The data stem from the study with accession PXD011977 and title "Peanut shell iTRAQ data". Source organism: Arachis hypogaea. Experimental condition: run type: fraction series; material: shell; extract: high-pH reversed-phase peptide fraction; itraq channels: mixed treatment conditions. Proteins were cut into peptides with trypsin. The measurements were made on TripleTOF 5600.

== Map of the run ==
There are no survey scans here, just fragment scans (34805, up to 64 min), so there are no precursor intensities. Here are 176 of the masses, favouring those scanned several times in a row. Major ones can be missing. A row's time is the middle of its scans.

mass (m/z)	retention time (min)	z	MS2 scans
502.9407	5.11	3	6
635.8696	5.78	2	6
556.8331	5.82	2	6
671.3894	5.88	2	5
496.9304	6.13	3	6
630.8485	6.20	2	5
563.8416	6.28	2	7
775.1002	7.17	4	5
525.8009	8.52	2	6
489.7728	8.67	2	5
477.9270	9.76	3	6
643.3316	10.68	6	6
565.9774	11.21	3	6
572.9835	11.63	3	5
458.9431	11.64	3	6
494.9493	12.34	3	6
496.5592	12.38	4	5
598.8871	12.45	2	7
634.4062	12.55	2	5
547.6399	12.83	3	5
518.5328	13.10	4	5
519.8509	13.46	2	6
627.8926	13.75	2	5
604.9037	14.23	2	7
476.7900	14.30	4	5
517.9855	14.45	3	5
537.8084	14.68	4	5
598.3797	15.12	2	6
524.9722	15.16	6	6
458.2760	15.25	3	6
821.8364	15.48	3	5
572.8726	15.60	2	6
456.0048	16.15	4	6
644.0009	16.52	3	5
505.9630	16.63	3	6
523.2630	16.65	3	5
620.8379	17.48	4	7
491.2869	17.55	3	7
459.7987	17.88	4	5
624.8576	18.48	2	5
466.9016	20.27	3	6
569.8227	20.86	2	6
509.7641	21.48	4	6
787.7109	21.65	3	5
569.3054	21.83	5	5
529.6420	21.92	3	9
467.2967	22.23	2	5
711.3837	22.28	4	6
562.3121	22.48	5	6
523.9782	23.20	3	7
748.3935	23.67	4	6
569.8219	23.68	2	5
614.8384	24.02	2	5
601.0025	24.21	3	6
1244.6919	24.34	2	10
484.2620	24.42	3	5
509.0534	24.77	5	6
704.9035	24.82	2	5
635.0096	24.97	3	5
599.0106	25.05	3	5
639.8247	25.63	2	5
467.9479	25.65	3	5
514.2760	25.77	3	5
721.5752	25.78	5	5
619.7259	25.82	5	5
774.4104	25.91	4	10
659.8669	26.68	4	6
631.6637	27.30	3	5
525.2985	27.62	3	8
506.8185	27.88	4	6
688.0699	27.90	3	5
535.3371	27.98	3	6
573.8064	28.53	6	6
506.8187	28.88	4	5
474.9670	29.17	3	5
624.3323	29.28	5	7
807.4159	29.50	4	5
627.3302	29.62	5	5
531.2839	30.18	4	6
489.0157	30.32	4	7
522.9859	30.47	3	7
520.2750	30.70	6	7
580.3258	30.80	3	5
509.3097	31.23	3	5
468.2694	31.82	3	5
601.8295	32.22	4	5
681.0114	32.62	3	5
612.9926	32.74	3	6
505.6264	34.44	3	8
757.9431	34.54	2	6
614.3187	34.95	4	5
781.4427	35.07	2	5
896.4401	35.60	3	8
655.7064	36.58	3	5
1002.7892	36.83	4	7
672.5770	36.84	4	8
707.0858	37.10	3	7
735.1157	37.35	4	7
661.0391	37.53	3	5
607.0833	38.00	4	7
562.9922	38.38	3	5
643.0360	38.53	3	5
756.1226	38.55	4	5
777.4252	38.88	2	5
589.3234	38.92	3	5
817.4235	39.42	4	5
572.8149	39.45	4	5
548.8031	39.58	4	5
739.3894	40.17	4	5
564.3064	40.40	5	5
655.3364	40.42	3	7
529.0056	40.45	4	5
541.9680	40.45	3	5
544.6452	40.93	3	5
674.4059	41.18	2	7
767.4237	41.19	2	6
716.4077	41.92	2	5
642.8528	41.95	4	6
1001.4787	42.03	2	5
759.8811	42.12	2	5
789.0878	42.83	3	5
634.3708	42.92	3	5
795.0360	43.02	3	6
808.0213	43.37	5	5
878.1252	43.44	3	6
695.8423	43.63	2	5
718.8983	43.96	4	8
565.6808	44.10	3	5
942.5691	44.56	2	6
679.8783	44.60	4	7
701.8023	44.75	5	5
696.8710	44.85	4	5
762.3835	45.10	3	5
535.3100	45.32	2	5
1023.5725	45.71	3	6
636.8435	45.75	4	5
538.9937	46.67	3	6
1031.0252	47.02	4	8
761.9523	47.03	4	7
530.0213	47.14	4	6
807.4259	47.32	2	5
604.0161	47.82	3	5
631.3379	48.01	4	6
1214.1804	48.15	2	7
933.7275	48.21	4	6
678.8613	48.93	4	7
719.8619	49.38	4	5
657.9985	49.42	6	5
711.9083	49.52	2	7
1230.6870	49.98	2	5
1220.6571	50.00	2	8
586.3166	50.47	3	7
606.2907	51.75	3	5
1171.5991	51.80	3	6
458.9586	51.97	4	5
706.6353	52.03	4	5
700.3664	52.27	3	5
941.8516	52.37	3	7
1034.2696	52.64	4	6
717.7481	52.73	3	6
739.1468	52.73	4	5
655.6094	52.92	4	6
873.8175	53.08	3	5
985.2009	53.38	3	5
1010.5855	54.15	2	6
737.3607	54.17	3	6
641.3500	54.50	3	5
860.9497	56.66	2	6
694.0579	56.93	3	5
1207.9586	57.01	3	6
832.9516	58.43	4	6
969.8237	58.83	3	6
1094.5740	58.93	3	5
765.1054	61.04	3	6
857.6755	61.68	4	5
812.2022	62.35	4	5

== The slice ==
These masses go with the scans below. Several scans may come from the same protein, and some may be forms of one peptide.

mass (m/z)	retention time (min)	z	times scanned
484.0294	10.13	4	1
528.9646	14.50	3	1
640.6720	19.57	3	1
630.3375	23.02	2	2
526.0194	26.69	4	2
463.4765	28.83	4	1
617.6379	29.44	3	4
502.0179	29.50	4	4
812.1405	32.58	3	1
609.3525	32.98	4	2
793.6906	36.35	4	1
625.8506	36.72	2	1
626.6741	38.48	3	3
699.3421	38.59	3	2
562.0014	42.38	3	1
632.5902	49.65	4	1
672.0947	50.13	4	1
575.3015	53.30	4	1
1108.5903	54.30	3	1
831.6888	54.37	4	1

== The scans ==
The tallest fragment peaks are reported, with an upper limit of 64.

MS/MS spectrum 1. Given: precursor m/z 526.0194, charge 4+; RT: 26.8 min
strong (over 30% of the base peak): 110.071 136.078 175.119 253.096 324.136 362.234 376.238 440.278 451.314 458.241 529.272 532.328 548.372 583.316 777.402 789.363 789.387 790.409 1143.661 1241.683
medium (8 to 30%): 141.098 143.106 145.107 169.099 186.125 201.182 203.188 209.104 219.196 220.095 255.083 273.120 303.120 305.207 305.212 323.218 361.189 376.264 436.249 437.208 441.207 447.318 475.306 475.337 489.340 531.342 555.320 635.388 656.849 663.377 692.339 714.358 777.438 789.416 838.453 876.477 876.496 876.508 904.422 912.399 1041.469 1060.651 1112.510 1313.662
Fragment ions: 175.12 y1 +R; 361.19 y3 +AD; 458.24 y4 +P; 529.27 y5 +A; 692.34 y6 +Y; 789.39 y7 +P; 904.42 y8 +D; 1041.47 y9 +H; 1112.51 y10 +A; 362.23 b1 +[iTRAQ8plex]-G; 663.38 b4 +LGM; 777.44 b5 +N; 876.50 b6 +V; 656.85 b10²⁺; 273.12 y2-NH3; 441.21 y4-NH3; 447.32 a2; 635.39 a4; 110.07 Imm-H; 136.08 Imm-Y; 305.21 intact tag
Call: [iTRAQ8plex]-GLGMNVIAHDPYAPADR
ID confidence: high, 99%
Competing matches: none

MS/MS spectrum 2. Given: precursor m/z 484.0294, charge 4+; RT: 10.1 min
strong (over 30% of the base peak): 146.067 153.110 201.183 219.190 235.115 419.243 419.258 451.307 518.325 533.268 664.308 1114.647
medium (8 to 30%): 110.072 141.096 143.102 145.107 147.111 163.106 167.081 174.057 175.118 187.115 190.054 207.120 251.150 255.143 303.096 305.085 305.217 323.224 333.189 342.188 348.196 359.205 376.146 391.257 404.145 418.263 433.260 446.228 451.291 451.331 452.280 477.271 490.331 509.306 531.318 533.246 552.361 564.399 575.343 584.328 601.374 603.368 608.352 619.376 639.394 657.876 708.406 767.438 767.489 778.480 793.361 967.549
Fragment ions: 552.36 y2 +TK[iTRAQ8plex]; 639.39 y3 +S; 509.31 y7²⁺; 1114.65 y8 +P; 608.35 y9²⁺ +T; 657.88 y10²⁺ +V; 708.41 y11²⁺ +T; 419.26 b1 +[iTRAQ8plex]-N; 518.33 b2 +V; 619.38 b3 +T; 575.34 b8-NH3²⁺; 391.26 a1; 490.33 a2; 110.07 Imm-H
Call: [iTRAQ8plex]-NVTVTPHLGASTK[iTRAQ8plex]
ID confidence: high, 99%
Competing matches: none

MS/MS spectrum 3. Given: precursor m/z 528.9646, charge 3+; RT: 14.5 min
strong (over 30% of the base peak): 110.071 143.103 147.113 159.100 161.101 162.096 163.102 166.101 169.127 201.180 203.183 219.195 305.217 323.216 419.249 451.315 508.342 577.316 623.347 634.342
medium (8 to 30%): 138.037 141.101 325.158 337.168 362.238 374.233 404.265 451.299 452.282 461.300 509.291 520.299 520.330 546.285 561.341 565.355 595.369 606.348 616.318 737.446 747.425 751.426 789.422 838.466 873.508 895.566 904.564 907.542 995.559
Fragment ions: 451.32 y1 +K[iTRAQ8plex]; 838.47 y5; 419.25 b1 +[iTRAQ8plex]-N; 520.30 b2 +T; 577.32 b3 +G; 634.34 b4 +G; 747.43 b5 +L; 606.35 a4
Call: [iTRAQ8plex]-NTGGLSGGWK[iTRAQ8plex]
ID confidence: fairly high, 95%
Competing matches: none

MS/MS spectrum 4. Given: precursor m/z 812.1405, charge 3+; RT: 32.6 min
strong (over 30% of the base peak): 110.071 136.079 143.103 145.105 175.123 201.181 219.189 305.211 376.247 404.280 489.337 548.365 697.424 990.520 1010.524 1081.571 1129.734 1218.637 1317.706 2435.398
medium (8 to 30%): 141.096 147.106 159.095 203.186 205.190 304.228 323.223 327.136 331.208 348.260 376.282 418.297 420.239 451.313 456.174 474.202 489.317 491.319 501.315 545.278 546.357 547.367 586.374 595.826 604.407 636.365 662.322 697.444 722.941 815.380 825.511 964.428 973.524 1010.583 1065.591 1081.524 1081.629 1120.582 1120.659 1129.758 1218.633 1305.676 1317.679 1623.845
Fragment ions: 331.21 y3 +GVR; 501.32 y5 +GL; 697.44 y7 +PV; 1129.73 y8 +K[iTRAQ8plex]; 722.94 y11²⁺ +LSD; 376.25 b1 +[iTRAQ8plex]-A; 489.34 b2 +I; 546.36 b3 +G; 1305.68 b10; 348.26 a1; 305.21 intact tag
Call: [iTRAQ8plex]-AIGSELDLSDK[iTRAQ8plex]PVGLGVR
ID confidence: fairly high, 90%
Competing matches: none

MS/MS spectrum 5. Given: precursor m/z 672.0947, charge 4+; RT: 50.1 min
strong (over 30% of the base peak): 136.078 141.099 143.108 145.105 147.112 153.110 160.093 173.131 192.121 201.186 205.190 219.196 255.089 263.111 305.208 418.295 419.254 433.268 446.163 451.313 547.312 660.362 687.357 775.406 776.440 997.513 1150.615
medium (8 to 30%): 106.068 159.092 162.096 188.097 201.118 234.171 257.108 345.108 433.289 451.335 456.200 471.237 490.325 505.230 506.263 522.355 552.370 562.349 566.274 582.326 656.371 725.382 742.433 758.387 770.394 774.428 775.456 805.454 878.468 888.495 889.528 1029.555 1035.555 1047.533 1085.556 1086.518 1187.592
Fragment ions: 451.31 y1 +K[iTRAQ8plex]; 742.43 y3 +YQ; 1086.52 y6 +NDD; 1187.59 y7 +T; 433.27 b1 +[iTRAQ8plex]-Q; 547.31 b2 +N; 775.41 b4 +LD; 888.50 b5 +I; 1035.56 b6 +F; 1150.62 b7 +D; 562.35 y2-NH3; 758.39 b4-NH3; 136.08 Imm-Y; 305.21 intact tag
Call: [iTRAQ8plex]-QNLDIFDFSLTNDDYQK[iTRAQ8plex] isolated at M+1
ID confidence: fairly high, 90%
Competing matches: [iTRAQ8plex]-QNLDIFDFSLTN[Deamidated]DDYQK[iTRAQ8plex], very low, 5%

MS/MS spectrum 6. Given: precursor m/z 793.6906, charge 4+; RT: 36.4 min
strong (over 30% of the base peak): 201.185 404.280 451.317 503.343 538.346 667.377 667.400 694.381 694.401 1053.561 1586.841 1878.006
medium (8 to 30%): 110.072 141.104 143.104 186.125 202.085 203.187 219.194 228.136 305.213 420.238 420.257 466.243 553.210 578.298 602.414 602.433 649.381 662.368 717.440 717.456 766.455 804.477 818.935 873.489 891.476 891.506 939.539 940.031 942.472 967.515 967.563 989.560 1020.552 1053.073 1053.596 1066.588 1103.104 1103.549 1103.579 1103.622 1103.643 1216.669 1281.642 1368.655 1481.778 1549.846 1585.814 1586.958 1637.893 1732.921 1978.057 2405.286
Fragment ions: 451.32 y1 +K[iTRAQ8plex]; 538.35 y2 +S; 667.40 y3 +E; 766.46 y4 +V; 967.52 y6 +SN; 1066.59 y7 +V; 404.28 b1 +[iTRAQ8plex]-V; 503.34 b2 +V; 602.41 b3 +V; 717.44 b4 +D; 804.48 b5 +S; 891.51 b6 +S; 1103.58 b8 +PD; 1216.67 b9 +L; 1549.85 b12 +PVH; 818.94 b13²⁺ +S; 1878.01 b15 +IQ; 1053.07 b17²⁺ +VQ; 2405.29 b20 +VSN; 649.38 y3-H2O; 873.49 b6-H2O; 110.07 Imm-H; 305.21 intact tag
Call: [iTRAQ8plex]-VVVDSSPDLPVHSIQVQVSNVESK[iTRAQ8plex] isolated at M+1
ID confidence: medium, 75%
Competing matches: [iTRAQ8plex]-VVVDSSPDLPVHSIQ[Deamidated]VQVSNVESK[iTRAQ8plex], very low, 5%; [iTRAQ8plex]-VVVDSSPDLPVHSIQVQ[Deamidated]VSNVESK[iTRAQ8plex], very low, 5%

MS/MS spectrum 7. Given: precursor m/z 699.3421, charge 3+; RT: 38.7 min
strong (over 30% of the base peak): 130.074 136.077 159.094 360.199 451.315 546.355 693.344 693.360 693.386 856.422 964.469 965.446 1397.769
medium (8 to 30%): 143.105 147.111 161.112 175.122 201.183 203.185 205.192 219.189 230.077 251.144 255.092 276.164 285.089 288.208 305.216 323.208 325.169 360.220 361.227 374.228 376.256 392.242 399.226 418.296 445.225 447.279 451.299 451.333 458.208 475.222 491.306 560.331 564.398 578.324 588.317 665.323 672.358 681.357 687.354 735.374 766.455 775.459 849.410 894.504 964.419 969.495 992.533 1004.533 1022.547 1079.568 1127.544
Fragment ions: 360.20 y3 +GQR; 475.22 y4 +N[Deamidated]; 588.32 y5 +L; 735.37 y6 +F; 849.41 y7 +N; 392.24 b1 +[iTRAQ8plex]-S; 491.31 b2 +V; 693.36 b4 +SD; 856.42 b5 +Y; 969.50 b6 +L; 458.21 y4-NH3; 560.33 b3-H2O; 693.34 prec-NH3³⁺; 136.08 Imm-Y
Call: [iTRAQ8plex]-SVSDYLYNNFLN[Deamidated]GQR isolated at M+1
ID confidence: low, 45%
Competing matches: [iTRAQ8plex]-SVSDYLYN[Deamidated]NFLN[Deamidated]GQR, low, 40%

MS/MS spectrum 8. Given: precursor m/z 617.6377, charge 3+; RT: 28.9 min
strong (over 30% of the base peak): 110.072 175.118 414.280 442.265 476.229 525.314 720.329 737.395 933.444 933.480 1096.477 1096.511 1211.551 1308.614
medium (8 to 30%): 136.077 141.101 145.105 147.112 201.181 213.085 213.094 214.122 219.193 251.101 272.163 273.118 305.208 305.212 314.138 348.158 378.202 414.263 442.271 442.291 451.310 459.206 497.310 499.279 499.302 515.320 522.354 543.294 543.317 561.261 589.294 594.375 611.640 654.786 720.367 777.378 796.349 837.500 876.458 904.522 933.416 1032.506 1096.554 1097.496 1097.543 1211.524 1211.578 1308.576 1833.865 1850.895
Fragment ions: 175.12 y1 +R; 476.23 y3 +WD; 1096.51 y9; 1211.55 y10 +N[Deamidated]; 1308.61 y11 +P; 442.27 b1 +[iTRAQ8plex]-H; 543.32 b2 +T; 272.16 b2²⁺; 378.20 b4²⁺ +PN[Deamidated]; 1032.51 b7 +YGG; 273.12 y2-NH3; 525.31 b2-H2O; 737.40 b4-H2O; 414.28 a1; 515.32 a2; 611.64 prec-H2O³⁺; 213.09 int PN[Deamidated]; 110.07 Imm-H; 136.08 Imm-Y; 305.21 intact tag
Call: [iTRAQ8plex]-HTPN[Deamidated]YGGVMLWDR
ID confidence: high, 99%
Competing matches: none

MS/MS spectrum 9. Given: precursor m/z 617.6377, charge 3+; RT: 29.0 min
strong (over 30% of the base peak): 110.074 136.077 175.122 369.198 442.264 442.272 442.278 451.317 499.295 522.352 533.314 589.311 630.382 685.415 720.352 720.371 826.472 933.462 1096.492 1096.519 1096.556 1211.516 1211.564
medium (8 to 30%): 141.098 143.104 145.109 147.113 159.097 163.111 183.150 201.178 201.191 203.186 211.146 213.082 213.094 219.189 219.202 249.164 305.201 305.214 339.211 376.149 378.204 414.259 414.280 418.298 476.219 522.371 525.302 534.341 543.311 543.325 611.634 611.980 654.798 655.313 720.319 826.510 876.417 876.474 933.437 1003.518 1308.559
The same precursor as scan 8 and at about the same time. Shared peaks include scan 8's b1, b2, b4²⁺, y1, y3, y9 and y10.
Fragment ions: 175.12 y1 +R; 476.22 y3 +WD; 589.31 y4 +L; 720.35 y5 +M; 933.46 y8 +GGV; 1096.52 y9 +Y; 1211.56 y10 +N[Deamidated]; 654.80 y11²⁺ +P; 442.27 b1 +[iTRAQ8plex]-H; 543.33 b2 +T; 378.20 b4²⁺ +PN[Deamidated]; 525.30 b2-H2O; 369.20 b4-H2O²⁺; 414.28 a1; 611.63 prec-H2O³⁺; 611.98 prec-NH3³⁺; 376.15 int PN[Deamidated]Y; 136.08 Imm-Y; 305.21 intact tag
Call: [iTRAQ8plex]-HTPN[Deamidated]YGGVMLWDR
ID confidence: fairly high, 95%
Competing matches: none

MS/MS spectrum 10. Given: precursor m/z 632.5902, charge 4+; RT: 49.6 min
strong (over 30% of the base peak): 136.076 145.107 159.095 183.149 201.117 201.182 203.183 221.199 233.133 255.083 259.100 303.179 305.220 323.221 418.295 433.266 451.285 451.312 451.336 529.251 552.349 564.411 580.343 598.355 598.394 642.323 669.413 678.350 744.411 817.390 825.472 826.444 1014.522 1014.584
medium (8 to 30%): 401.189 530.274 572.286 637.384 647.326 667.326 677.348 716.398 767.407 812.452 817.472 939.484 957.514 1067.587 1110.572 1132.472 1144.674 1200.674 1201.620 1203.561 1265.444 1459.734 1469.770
Fragment ions: none made
Call: no reliable match

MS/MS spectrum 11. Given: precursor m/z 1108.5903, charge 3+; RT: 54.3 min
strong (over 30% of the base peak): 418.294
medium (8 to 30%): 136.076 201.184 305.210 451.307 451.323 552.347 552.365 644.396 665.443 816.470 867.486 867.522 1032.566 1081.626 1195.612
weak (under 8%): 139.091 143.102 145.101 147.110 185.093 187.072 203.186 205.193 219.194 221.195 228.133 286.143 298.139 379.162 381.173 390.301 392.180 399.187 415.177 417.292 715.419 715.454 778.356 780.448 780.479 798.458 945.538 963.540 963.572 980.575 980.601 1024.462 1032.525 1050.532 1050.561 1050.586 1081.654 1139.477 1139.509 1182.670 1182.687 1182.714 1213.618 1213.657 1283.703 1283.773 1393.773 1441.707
Fragment ions: 451.32 y1 +K[iTRAQ8plex]; 552.37 y2 +T; 665.44 y3 +L; 780.48 y4 +D; 867.52 y5 +S; 980.60 y6 +I; 1081.65 y7 +T; 1182.69 y8 +T; 418.29 b1 +[iTRAQ8plex]-L; 644.40 b3 +PE; 715.42 b4 +A; 816.47 b5 +T; 963.54 b6 +F; 1050.59 b7 +S; 1213.66 b8 +Y; 963.57 y6-NH3; 1393.77 y10-H2O; 798.46 b5-H2O; 945.54 b6-H2O; 1032.57 b7-H2O; 1195.61 b8-H2O; 390.30 a1; 187.07 int DA; 228.13 int VQ; 298.14 int PEA; 392.18 int YLD; 399.19 int PEAT; 136.08 Imm-Y
Call: [iTRAQ8plex]-LPEATFSYLDDAGEVQTTTISDLTK[iTRAQ8plex]
ID confidence: high, 99%
Competing matches: none

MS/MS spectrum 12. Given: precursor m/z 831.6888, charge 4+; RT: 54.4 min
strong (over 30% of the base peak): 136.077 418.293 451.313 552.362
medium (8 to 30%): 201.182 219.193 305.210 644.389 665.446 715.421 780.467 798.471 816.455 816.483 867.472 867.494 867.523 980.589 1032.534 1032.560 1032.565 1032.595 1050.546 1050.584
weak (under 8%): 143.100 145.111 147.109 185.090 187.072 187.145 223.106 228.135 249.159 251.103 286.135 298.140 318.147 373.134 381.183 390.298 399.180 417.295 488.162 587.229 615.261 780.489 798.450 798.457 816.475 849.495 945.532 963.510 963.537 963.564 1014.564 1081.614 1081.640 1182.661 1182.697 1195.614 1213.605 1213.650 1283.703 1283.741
Same neutral mass as scan 11, in a different charge state and at about the same time. Shared peaks include scan 11's y1, y2, y3, y4, y5, y6, y7 and y8.
Fragment ions: 451.31 y1 +K[iTRAQ8plex]; 552.36 y2 +T; 665.45 y3 +L; 780.47 y4 +D; 867.52 y5 +S; 980.59 y6 +I; 1081.64 y7 +T; 1182.70 y8 +T; 1283.74 y9 +T; 418.29 b1 +[iTRAQ8plex]-L; 644.39 b3 +PE; 715.42 b4 +A; 816.48 b5 +T; 963.54 b6 +F; 1050.58 b7 +S; 1213.65 b8 +Y; 849.50 y5-H2O; 963.56 y6-NH3; 798.47 b5-H2O; 945.53 b6-H2O; 1032.57 b7-H2O; 1195.61 b8-H2O; 390.30 a1; 187.07 int DA; 223.11 int SY-CO; 228.14 int VQ; 251.10 int SY; 298.14 int PEA; 373.13 int DAGE; 136.08 Imm-Y; 305.21 intact tag
Call: [iTRAQ8plex]-LPEATFSYLDDAGEVQTTTISDLTK[iTRAQ8plex]
ID confidence: high, 99%
Competing matches: none

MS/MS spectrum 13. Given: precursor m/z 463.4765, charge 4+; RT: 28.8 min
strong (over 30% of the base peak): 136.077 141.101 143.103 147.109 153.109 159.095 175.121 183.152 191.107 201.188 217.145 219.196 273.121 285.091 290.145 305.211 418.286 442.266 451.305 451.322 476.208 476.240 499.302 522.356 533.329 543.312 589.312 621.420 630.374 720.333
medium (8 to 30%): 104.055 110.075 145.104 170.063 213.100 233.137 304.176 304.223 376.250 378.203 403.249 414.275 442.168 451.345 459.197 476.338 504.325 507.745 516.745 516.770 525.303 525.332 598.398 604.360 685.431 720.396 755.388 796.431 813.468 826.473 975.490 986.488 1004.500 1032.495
The same neutral mass as scan 8, in a different charge state and at about the same time. The peaks in common include scan 8's b1, b2, b4²⁺, b7 and y1.
Fragment ions: 175.12 y1 +R; 290.15 y2 +D; 589.31 y4 +LW; 442.27 b1 +[iTRAQ8plex]-H; 543.31 b2 +T; 755.39 b4 +PN[Deamidated]; 378.20 b4²⁺; 975.49 b6 +YG; 1032.50 b7 +G; 273.12 y2-NH3; 459.20 y3-NH3; 525.30 b2-H2O; 507.75 b7-H2O²⁺; 414.28 a1; 104.06 Imm-M; 136.08 Imm-Y; 305.21 intact tag
Call: [iTRAQ8plex]-HTPN[Deamidated]YGGVMLWDR
ID confidence: fairly high, 95%
Competing matches: none

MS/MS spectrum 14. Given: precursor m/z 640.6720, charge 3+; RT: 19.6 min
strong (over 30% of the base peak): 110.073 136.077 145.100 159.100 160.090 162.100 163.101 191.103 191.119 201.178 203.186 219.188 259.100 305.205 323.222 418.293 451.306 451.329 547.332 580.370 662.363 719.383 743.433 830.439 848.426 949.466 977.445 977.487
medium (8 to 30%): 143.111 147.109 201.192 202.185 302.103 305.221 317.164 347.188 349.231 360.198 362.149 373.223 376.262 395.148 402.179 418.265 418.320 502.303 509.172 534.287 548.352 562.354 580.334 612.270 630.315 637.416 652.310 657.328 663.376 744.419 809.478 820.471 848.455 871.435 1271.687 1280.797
Fragment ions: 580.37 y2 +EK[iTRAQ8plex]; 743.43 y3 +Y; 830.44 y4 +S; 418.29 b1 +[iTRAQ8plex]-I; 547.33 b2 +E; 662.36 b3 +D; 719.38 b4 +G; 848.43 b5 +E; 977.49 b6 +E; 562.35 y2-H2O; 136.08 Imm-Y
Call: [iTRAQ8plex]-IEDGEEISYEK[iTRAQ8plex]
ID confidence: high, 99%
Competing matches: none

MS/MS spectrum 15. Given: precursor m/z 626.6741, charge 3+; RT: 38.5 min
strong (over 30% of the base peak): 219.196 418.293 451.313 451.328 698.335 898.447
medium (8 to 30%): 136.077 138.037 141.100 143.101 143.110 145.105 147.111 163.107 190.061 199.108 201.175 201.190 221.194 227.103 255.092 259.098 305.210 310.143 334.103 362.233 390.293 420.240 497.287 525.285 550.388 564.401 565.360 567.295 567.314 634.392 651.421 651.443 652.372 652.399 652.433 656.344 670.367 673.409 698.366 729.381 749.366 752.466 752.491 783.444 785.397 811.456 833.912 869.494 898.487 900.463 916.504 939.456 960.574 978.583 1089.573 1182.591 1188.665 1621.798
Fragment ions: 451.31 y1 +K[iTRAQ8plex]; 564.40 y2 +I; 651.44 y3 +S; 752.49 y4 +T; 978.58 y6 +PE; 656.34 y9²⁺ +SMD; 418.29 b1 +[iTRAQ8plex]-L; 565.36 b2 +F; 652.40 b3 +S; 783.44 b4 +M; 960.57 y6-H2O; 634.39 b3-H2O
Call: [iTRAQ8plex]-LFSMDPETSIK[iTRAQ8plex] isolated at M+2
ID confidence: high, 99%
Competing matches: none

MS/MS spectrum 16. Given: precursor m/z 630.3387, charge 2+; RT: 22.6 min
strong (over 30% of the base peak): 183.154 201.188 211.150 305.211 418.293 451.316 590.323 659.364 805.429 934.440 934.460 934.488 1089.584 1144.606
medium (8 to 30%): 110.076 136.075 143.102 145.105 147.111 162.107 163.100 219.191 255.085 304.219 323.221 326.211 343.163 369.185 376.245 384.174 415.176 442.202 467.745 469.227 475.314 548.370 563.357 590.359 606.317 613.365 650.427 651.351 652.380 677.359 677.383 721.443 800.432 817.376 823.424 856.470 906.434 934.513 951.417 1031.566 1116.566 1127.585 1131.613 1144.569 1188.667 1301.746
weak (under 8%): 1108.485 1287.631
Fragment ions: 418.29 b1 +[iTRAQ8plex]-L; 475.31 b2 +G; 805.43 b5 +DSQ; 1144.61 b8 +EPL; 659.36 b4-H2O; 1127.59 b8-NH3; 305.21 intact tag
Call: [iTRAQ8plex]-LGDSQEPLP
ID confidence: fairly high, 85%
Competing matches: none

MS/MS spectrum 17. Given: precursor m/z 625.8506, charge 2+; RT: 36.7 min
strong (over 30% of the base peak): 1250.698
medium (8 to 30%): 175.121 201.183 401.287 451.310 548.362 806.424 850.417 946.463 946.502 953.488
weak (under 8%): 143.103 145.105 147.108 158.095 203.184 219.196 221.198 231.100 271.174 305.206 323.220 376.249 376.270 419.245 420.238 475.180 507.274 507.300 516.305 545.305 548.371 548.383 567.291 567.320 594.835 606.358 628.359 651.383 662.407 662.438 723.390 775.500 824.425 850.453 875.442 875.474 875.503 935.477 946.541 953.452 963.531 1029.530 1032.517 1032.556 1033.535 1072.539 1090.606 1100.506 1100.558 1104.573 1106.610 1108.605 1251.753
Fragment ions: 175.12 y1 +R; 401.29 y3 +LL; 516.31 y4 +D; 875.47 y7 +MVE; 376.25 b1 +[iTRAQ8plex]-A; 507.30 b2 +M; 606.36 b3 +V; 850.42 b5 +ED; 963.53 b6 +L; 158.10 y1-NH3; 271.17 y2-NH3
Call: [iTRAQ8plex]-AMVEDLLR
ID confidence: high, 99%
Competing matches: none

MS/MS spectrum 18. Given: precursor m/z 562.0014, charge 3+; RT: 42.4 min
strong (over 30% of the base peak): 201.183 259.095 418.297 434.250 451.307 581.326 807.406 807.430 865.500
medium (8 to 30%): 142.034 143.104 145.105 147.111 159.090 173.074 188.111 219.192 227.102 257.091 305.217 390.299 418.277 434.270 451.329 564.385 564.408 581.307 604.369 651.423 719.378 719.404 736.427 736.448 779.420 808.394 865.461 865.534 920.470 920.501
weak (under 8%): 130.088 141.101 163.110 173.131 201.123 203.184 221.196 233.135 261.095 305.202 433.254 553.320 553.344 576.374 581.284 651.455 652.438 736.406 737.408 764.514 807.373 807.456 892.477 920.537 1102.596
Fragment ions: 564.41 y2 +IK[iTRAQ8plex]; 651.42 y3 +S; 764.51 y4 +L; 434.25 b1 +[iTRAQ8plex]-E; 581.33 b2 +F; 807.43 b4 +PE; 920.50 b5 +L; 1102.60 b7-H2O; 553.32 a2; 779.42 a4
Call: [iTRAQ8plex]-EFPELLSIK[iTRAQ8plex]
ID confidence: high, 99%
Competing matches: none

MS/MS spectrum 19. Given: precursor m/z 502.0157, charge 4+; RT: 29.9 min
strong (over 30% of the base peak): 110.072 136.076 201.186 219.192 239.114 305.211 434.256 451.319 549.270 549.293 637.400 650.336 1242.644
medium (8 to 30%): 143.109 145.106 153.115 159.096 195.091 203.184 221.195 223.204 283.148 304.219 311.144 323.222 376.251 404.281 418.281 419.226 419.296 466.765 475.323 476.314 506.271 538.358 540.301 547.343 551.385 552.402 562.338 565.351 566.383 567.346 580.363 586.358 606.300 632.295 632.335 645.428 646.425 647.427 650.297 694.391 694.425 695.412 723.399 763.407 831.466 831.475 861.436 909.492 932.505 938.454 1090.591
Fragment ions: 451.32 y1 +K[iTRAQ8plex]; 637.40 y2 +W; 694.43 y3 +G; 831.48 y4 +H; 466.77 y5²⁺ +T; 540.30 y6²⁺ +F; 1242.64 y7 +Y; 434.26 b1 +[iTRAQ8plex]-E; 549.29 b2 +D; 650.34 b3 +T; 763.41 b4 +L; 110.07 Imm-H; 136.08 Imm-Y; 305.21 intact tag
Call: [iTRAQ8plex]-EDTLYFTHGWK[iTRAQ8plex]
ID confidence: high, 99%
Competing matches: none

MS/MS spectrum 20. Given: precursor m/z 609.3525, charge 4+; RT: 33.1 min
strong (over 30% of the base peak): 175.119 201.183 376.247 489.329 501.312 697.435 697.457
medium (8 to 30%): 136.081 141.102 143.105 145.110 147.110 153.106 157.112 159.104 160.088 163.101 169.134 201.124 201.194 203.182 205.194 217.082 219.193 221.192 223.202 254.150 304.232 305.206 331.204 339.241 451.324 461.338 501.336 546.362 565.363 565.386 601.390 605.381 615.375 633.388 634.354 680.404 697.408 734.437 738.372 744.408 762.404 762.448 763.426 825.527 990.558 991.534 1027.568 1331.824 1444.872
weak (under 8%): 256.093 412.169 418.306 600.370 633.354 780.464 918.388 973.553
Same neutral mass as scan 4, in a different charge state. Recurring here: that scan's b1, b2, b3, y3, y5 and y7.
Fragment ions: 175.12 y1 +R; 331.20 y3 +GV; 501.31 y5 +GL; 697.44 y7 +PV; 565.36 y8²⁺ +K[iTRAQ8plex]; 1444.87 y11 +LSD; 780.46 y12²⁺ +D; 973.55 y16²⁺; 376.25 b1 +[iTRAQ8plex]-A; 489.33 b2 +I; 546.36 b3 +G; 633.39 b4 +S; 990.56 b7 +ELD; 680.40 y7-NH3; 615.38 b4-H2O; 744.41 b5-H2O; 461.34 a2; 254.15 int PVG
Call: [iTRAQ8plex]-AIGSELDLSDK[iTRAQ8plex]PVGLGVR
ID confidence: high, 99%
Competing matches: none

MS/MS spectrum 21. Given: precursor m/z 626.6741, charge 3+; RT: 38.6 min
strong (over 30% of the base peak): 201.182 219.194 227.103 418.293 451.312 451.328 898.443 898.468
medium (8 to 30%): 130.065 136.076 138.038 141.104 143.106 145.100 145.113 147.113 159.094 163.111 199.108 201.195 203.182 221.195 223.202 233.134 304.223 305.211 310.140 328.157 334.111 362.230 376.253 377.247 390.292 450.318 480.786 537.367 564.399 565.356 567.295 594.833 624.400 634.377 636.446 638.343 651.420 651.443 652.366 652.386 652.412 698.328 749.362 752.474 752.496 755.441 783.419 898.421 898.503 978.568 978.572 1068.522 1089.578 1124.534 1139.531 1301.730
Fragment ions: 451.31 y1 +K[iTRAQ8plex]; 564.40 y2 +I; 651.44 y3 +S; 752.47 y4 +T; 978.57 y6 +PE; 418.29 b1 +[iTRAQ8plex]-L; 565.36 b2 +F; 652.39 b3 +S; 783.42 b4 +M; 898.47 b5 +D; 1124.53 b7 +PE; 480.79 y6-H2O²⁺; 634.38 b3-H2O; 390.29 a1; 537.37 a2; 624.40 a3; 755.44 a4; 305.21 intact tag
Call: [iTRAQ8plex]-LFSMDPETSIK[iTRAQ8plex] isolated at M+2
ID confidence: high, 99%
Competing matches: none

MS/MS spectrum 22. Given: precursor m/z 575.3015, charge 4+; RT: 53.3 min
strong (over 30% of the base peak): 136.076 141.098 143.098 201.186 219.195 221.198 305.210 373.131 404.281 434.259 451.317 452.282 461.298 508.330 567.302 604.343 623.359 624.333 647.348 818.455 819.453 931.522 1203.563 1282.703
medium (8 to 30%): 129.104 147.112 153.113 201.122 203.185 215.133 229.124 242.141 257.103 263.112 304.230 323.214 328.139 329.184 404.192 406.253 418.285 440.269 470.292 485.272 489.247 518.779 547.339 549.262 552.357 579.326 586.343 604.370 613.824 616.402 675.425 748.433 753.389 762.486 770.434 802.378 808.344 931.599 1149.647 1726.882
Fragment ions: 451.32 y1 +K[iTRAQ8plex]; 508.33 y2 +G; 623.36 y3 +D; 770.43 y4 +F; 452.28 b1 +[iTRAQ8plex]-F; 567.30 b2 +N[Deamidated]; 624.33 b3 +G; 1203.56 b8; 305.21 intact tag
Call: [iTRAQ8plex]-FN[Deamidated]GESTFDVLIFDGK[iTRAQ8plex]
ID confidence: fairly high, 90%
Competing matches: none

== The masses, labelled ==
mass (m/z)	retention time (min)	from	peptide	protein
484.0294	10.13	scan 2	[iTRAQ8plex]-NVTVTPHLGASTK[iTRAQ8plex]	D-3-phosphoglycerate dehydrogenase (A0A444ZB77)
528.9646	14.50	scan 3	[iTRAQ8plex]-NTGGLSGGWK[iTRAQ8plex]	TF-B3 domain-containing protein (A0A444YWI2)
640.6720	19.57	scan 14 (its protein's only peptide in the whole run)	[iTRAQ8plex]-IEDGEEISYEK[iTRAQ8plex]	Terpene cyclase/mutase family member (A0A444ZB23) (rests on one peptide)
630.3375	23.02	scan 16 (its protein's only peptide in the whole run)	[iTRAQ8plex]-LGDSQEPLP	Protein-serine/threonine kinase (A0A445A0T6) (rests on one peptide)
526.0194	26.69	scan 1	[iTRAQ8plex]-GLGMNVIAHDPYAPADR	D-3-phosphoglycerate dehydrogenase (A0A444ZB77)
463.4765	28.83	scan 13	[iTRAQ8plex]-HTPN[Deamidated]YGGVMLWDR	Acidic endochitinase (A0A6B9VCC1)
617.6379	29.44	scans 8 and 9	[iTRAQ8plex]-HTPN[Deamidated]YGGVMLWDR	Acidic endochitinase (A0A6B9VCC1)
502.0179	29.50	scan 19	[iTRAQ8plex]-EDTLYFTHGWK[iTRAQ8plex]	TF-B3 domain-containing protein (A0A444YWI2)
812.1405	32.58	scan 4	[iTRAQ8plex]-AIGSELDLSDK[iTRAQ8plex]PVGLGVR	Glutaredoxin-dependent peroxiredoxin (A0A444Y8S7)
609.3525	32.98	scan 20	[iTRAQ8plex]-AIGSELDLSDK[iTRAQ8plex]PVGLGVR	Glutaredoxin-dependent peroxiredoxin (A0A444Y8S7)
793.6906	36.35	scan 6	[iTRAQ8plex]-VVVDSSPDLPVHSIQVQVSNVESK[iTRAQ8plex] isolated at M+1 (modification uncertain)	D-3-phosphoglycerate dehydrogenase (A0A444ZB77)
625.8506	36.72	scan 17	[iTRAQ8plex]-AMVEDLLR	a variant or close relative of UDP-glucose 4,6-dehydratase (A0A445CHU1)
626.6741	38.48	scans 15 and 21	[iTRAQ8plex]-LFSMDPETSIK[iTRAQ8plex] isolated at M+2	UDP-glucose 4,6-dehydratase (A0A445CHU1)
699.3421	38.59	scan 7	[iTRAQ8plex]-SVSDYLYNNFLN[Deamidated]GQR isolated at M+1 (uncertain)	Acidic endochitinase (A0A6B9VCC1)
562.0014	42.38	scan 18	[iTRAQ8plex]-EFPELLSIK[iTRAQ8plex]	UDP-glucose 4,6-dehydratase (A0A445CHU1)
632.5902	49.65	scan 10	unknown	-
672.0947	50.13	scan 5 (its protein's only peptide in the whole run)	[iTRAQ8plex]-QNLDIFDFSLTNDDYQK[iTRAQ8plex] isolated at M+1	NADP-dependent oxidoreductase domain-containing protein (A0A444YFT9) (rests on one peptide)
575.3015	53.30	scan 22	[iTRAQ8plex]-FN[Deamidated]GESTFDVLIFDGK[iTRAQ8plex]	TF-B3 domain-containing protein (A0A444YWI2)
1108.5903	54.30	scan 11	[iTRAQ8plex]-LPEATFSYLDDAGEVQTTTISDLTK[iTRAQ8plex]	Glutaredoxin-dependent peroxiredoxin (A0A444Y8S7)
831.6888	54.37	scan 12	[iTRAQ8plex]-LPEATFSYLDDAGEVQTTTISDLTK[iTRAQ8plex]	Glutaredoxin-dependent peroxiredoxin (A0A444Y8S7)

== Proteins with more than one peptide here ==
- Scans 1, 2 and 6: 3 peptides of D-3-phosphoglycerate dehydrogenase (Ahy_B04g068939, A0A444ZB77). These scans cover residues 247-263, 359-371 and 494-517 of its 629 residues.
- Scans 3, 19 and 22: 3 peptides of TF-B3 domain-containing protein (Ahy_B06g086045, A0A444YWI2). These scans cover residues 75-85, 103-117 and 374-383 of its 440 residues.
- Scans 4, 11, 12 and 20: 2 peptides of Glutaredoxin-dependent peroxiredoxin (Ahy_B08g094400, A0A444Y8S7). These scans cover residues 77-101 and 178-195 of its 231 residues.
- Scans 7, 8, 9 and 13: 2 peptides of Acidic endochitinase (DS421_19g668200, A0A6B9VCC1). These scans cover residues 123-137 and 273-285 of its 339 residues.
- Scans 15, 17, 18 and 21: 3 peptides of UDP-glucose 4,6-dehydratase (Ahy_A07g037085, A0A445CHU1) or of its close relatives.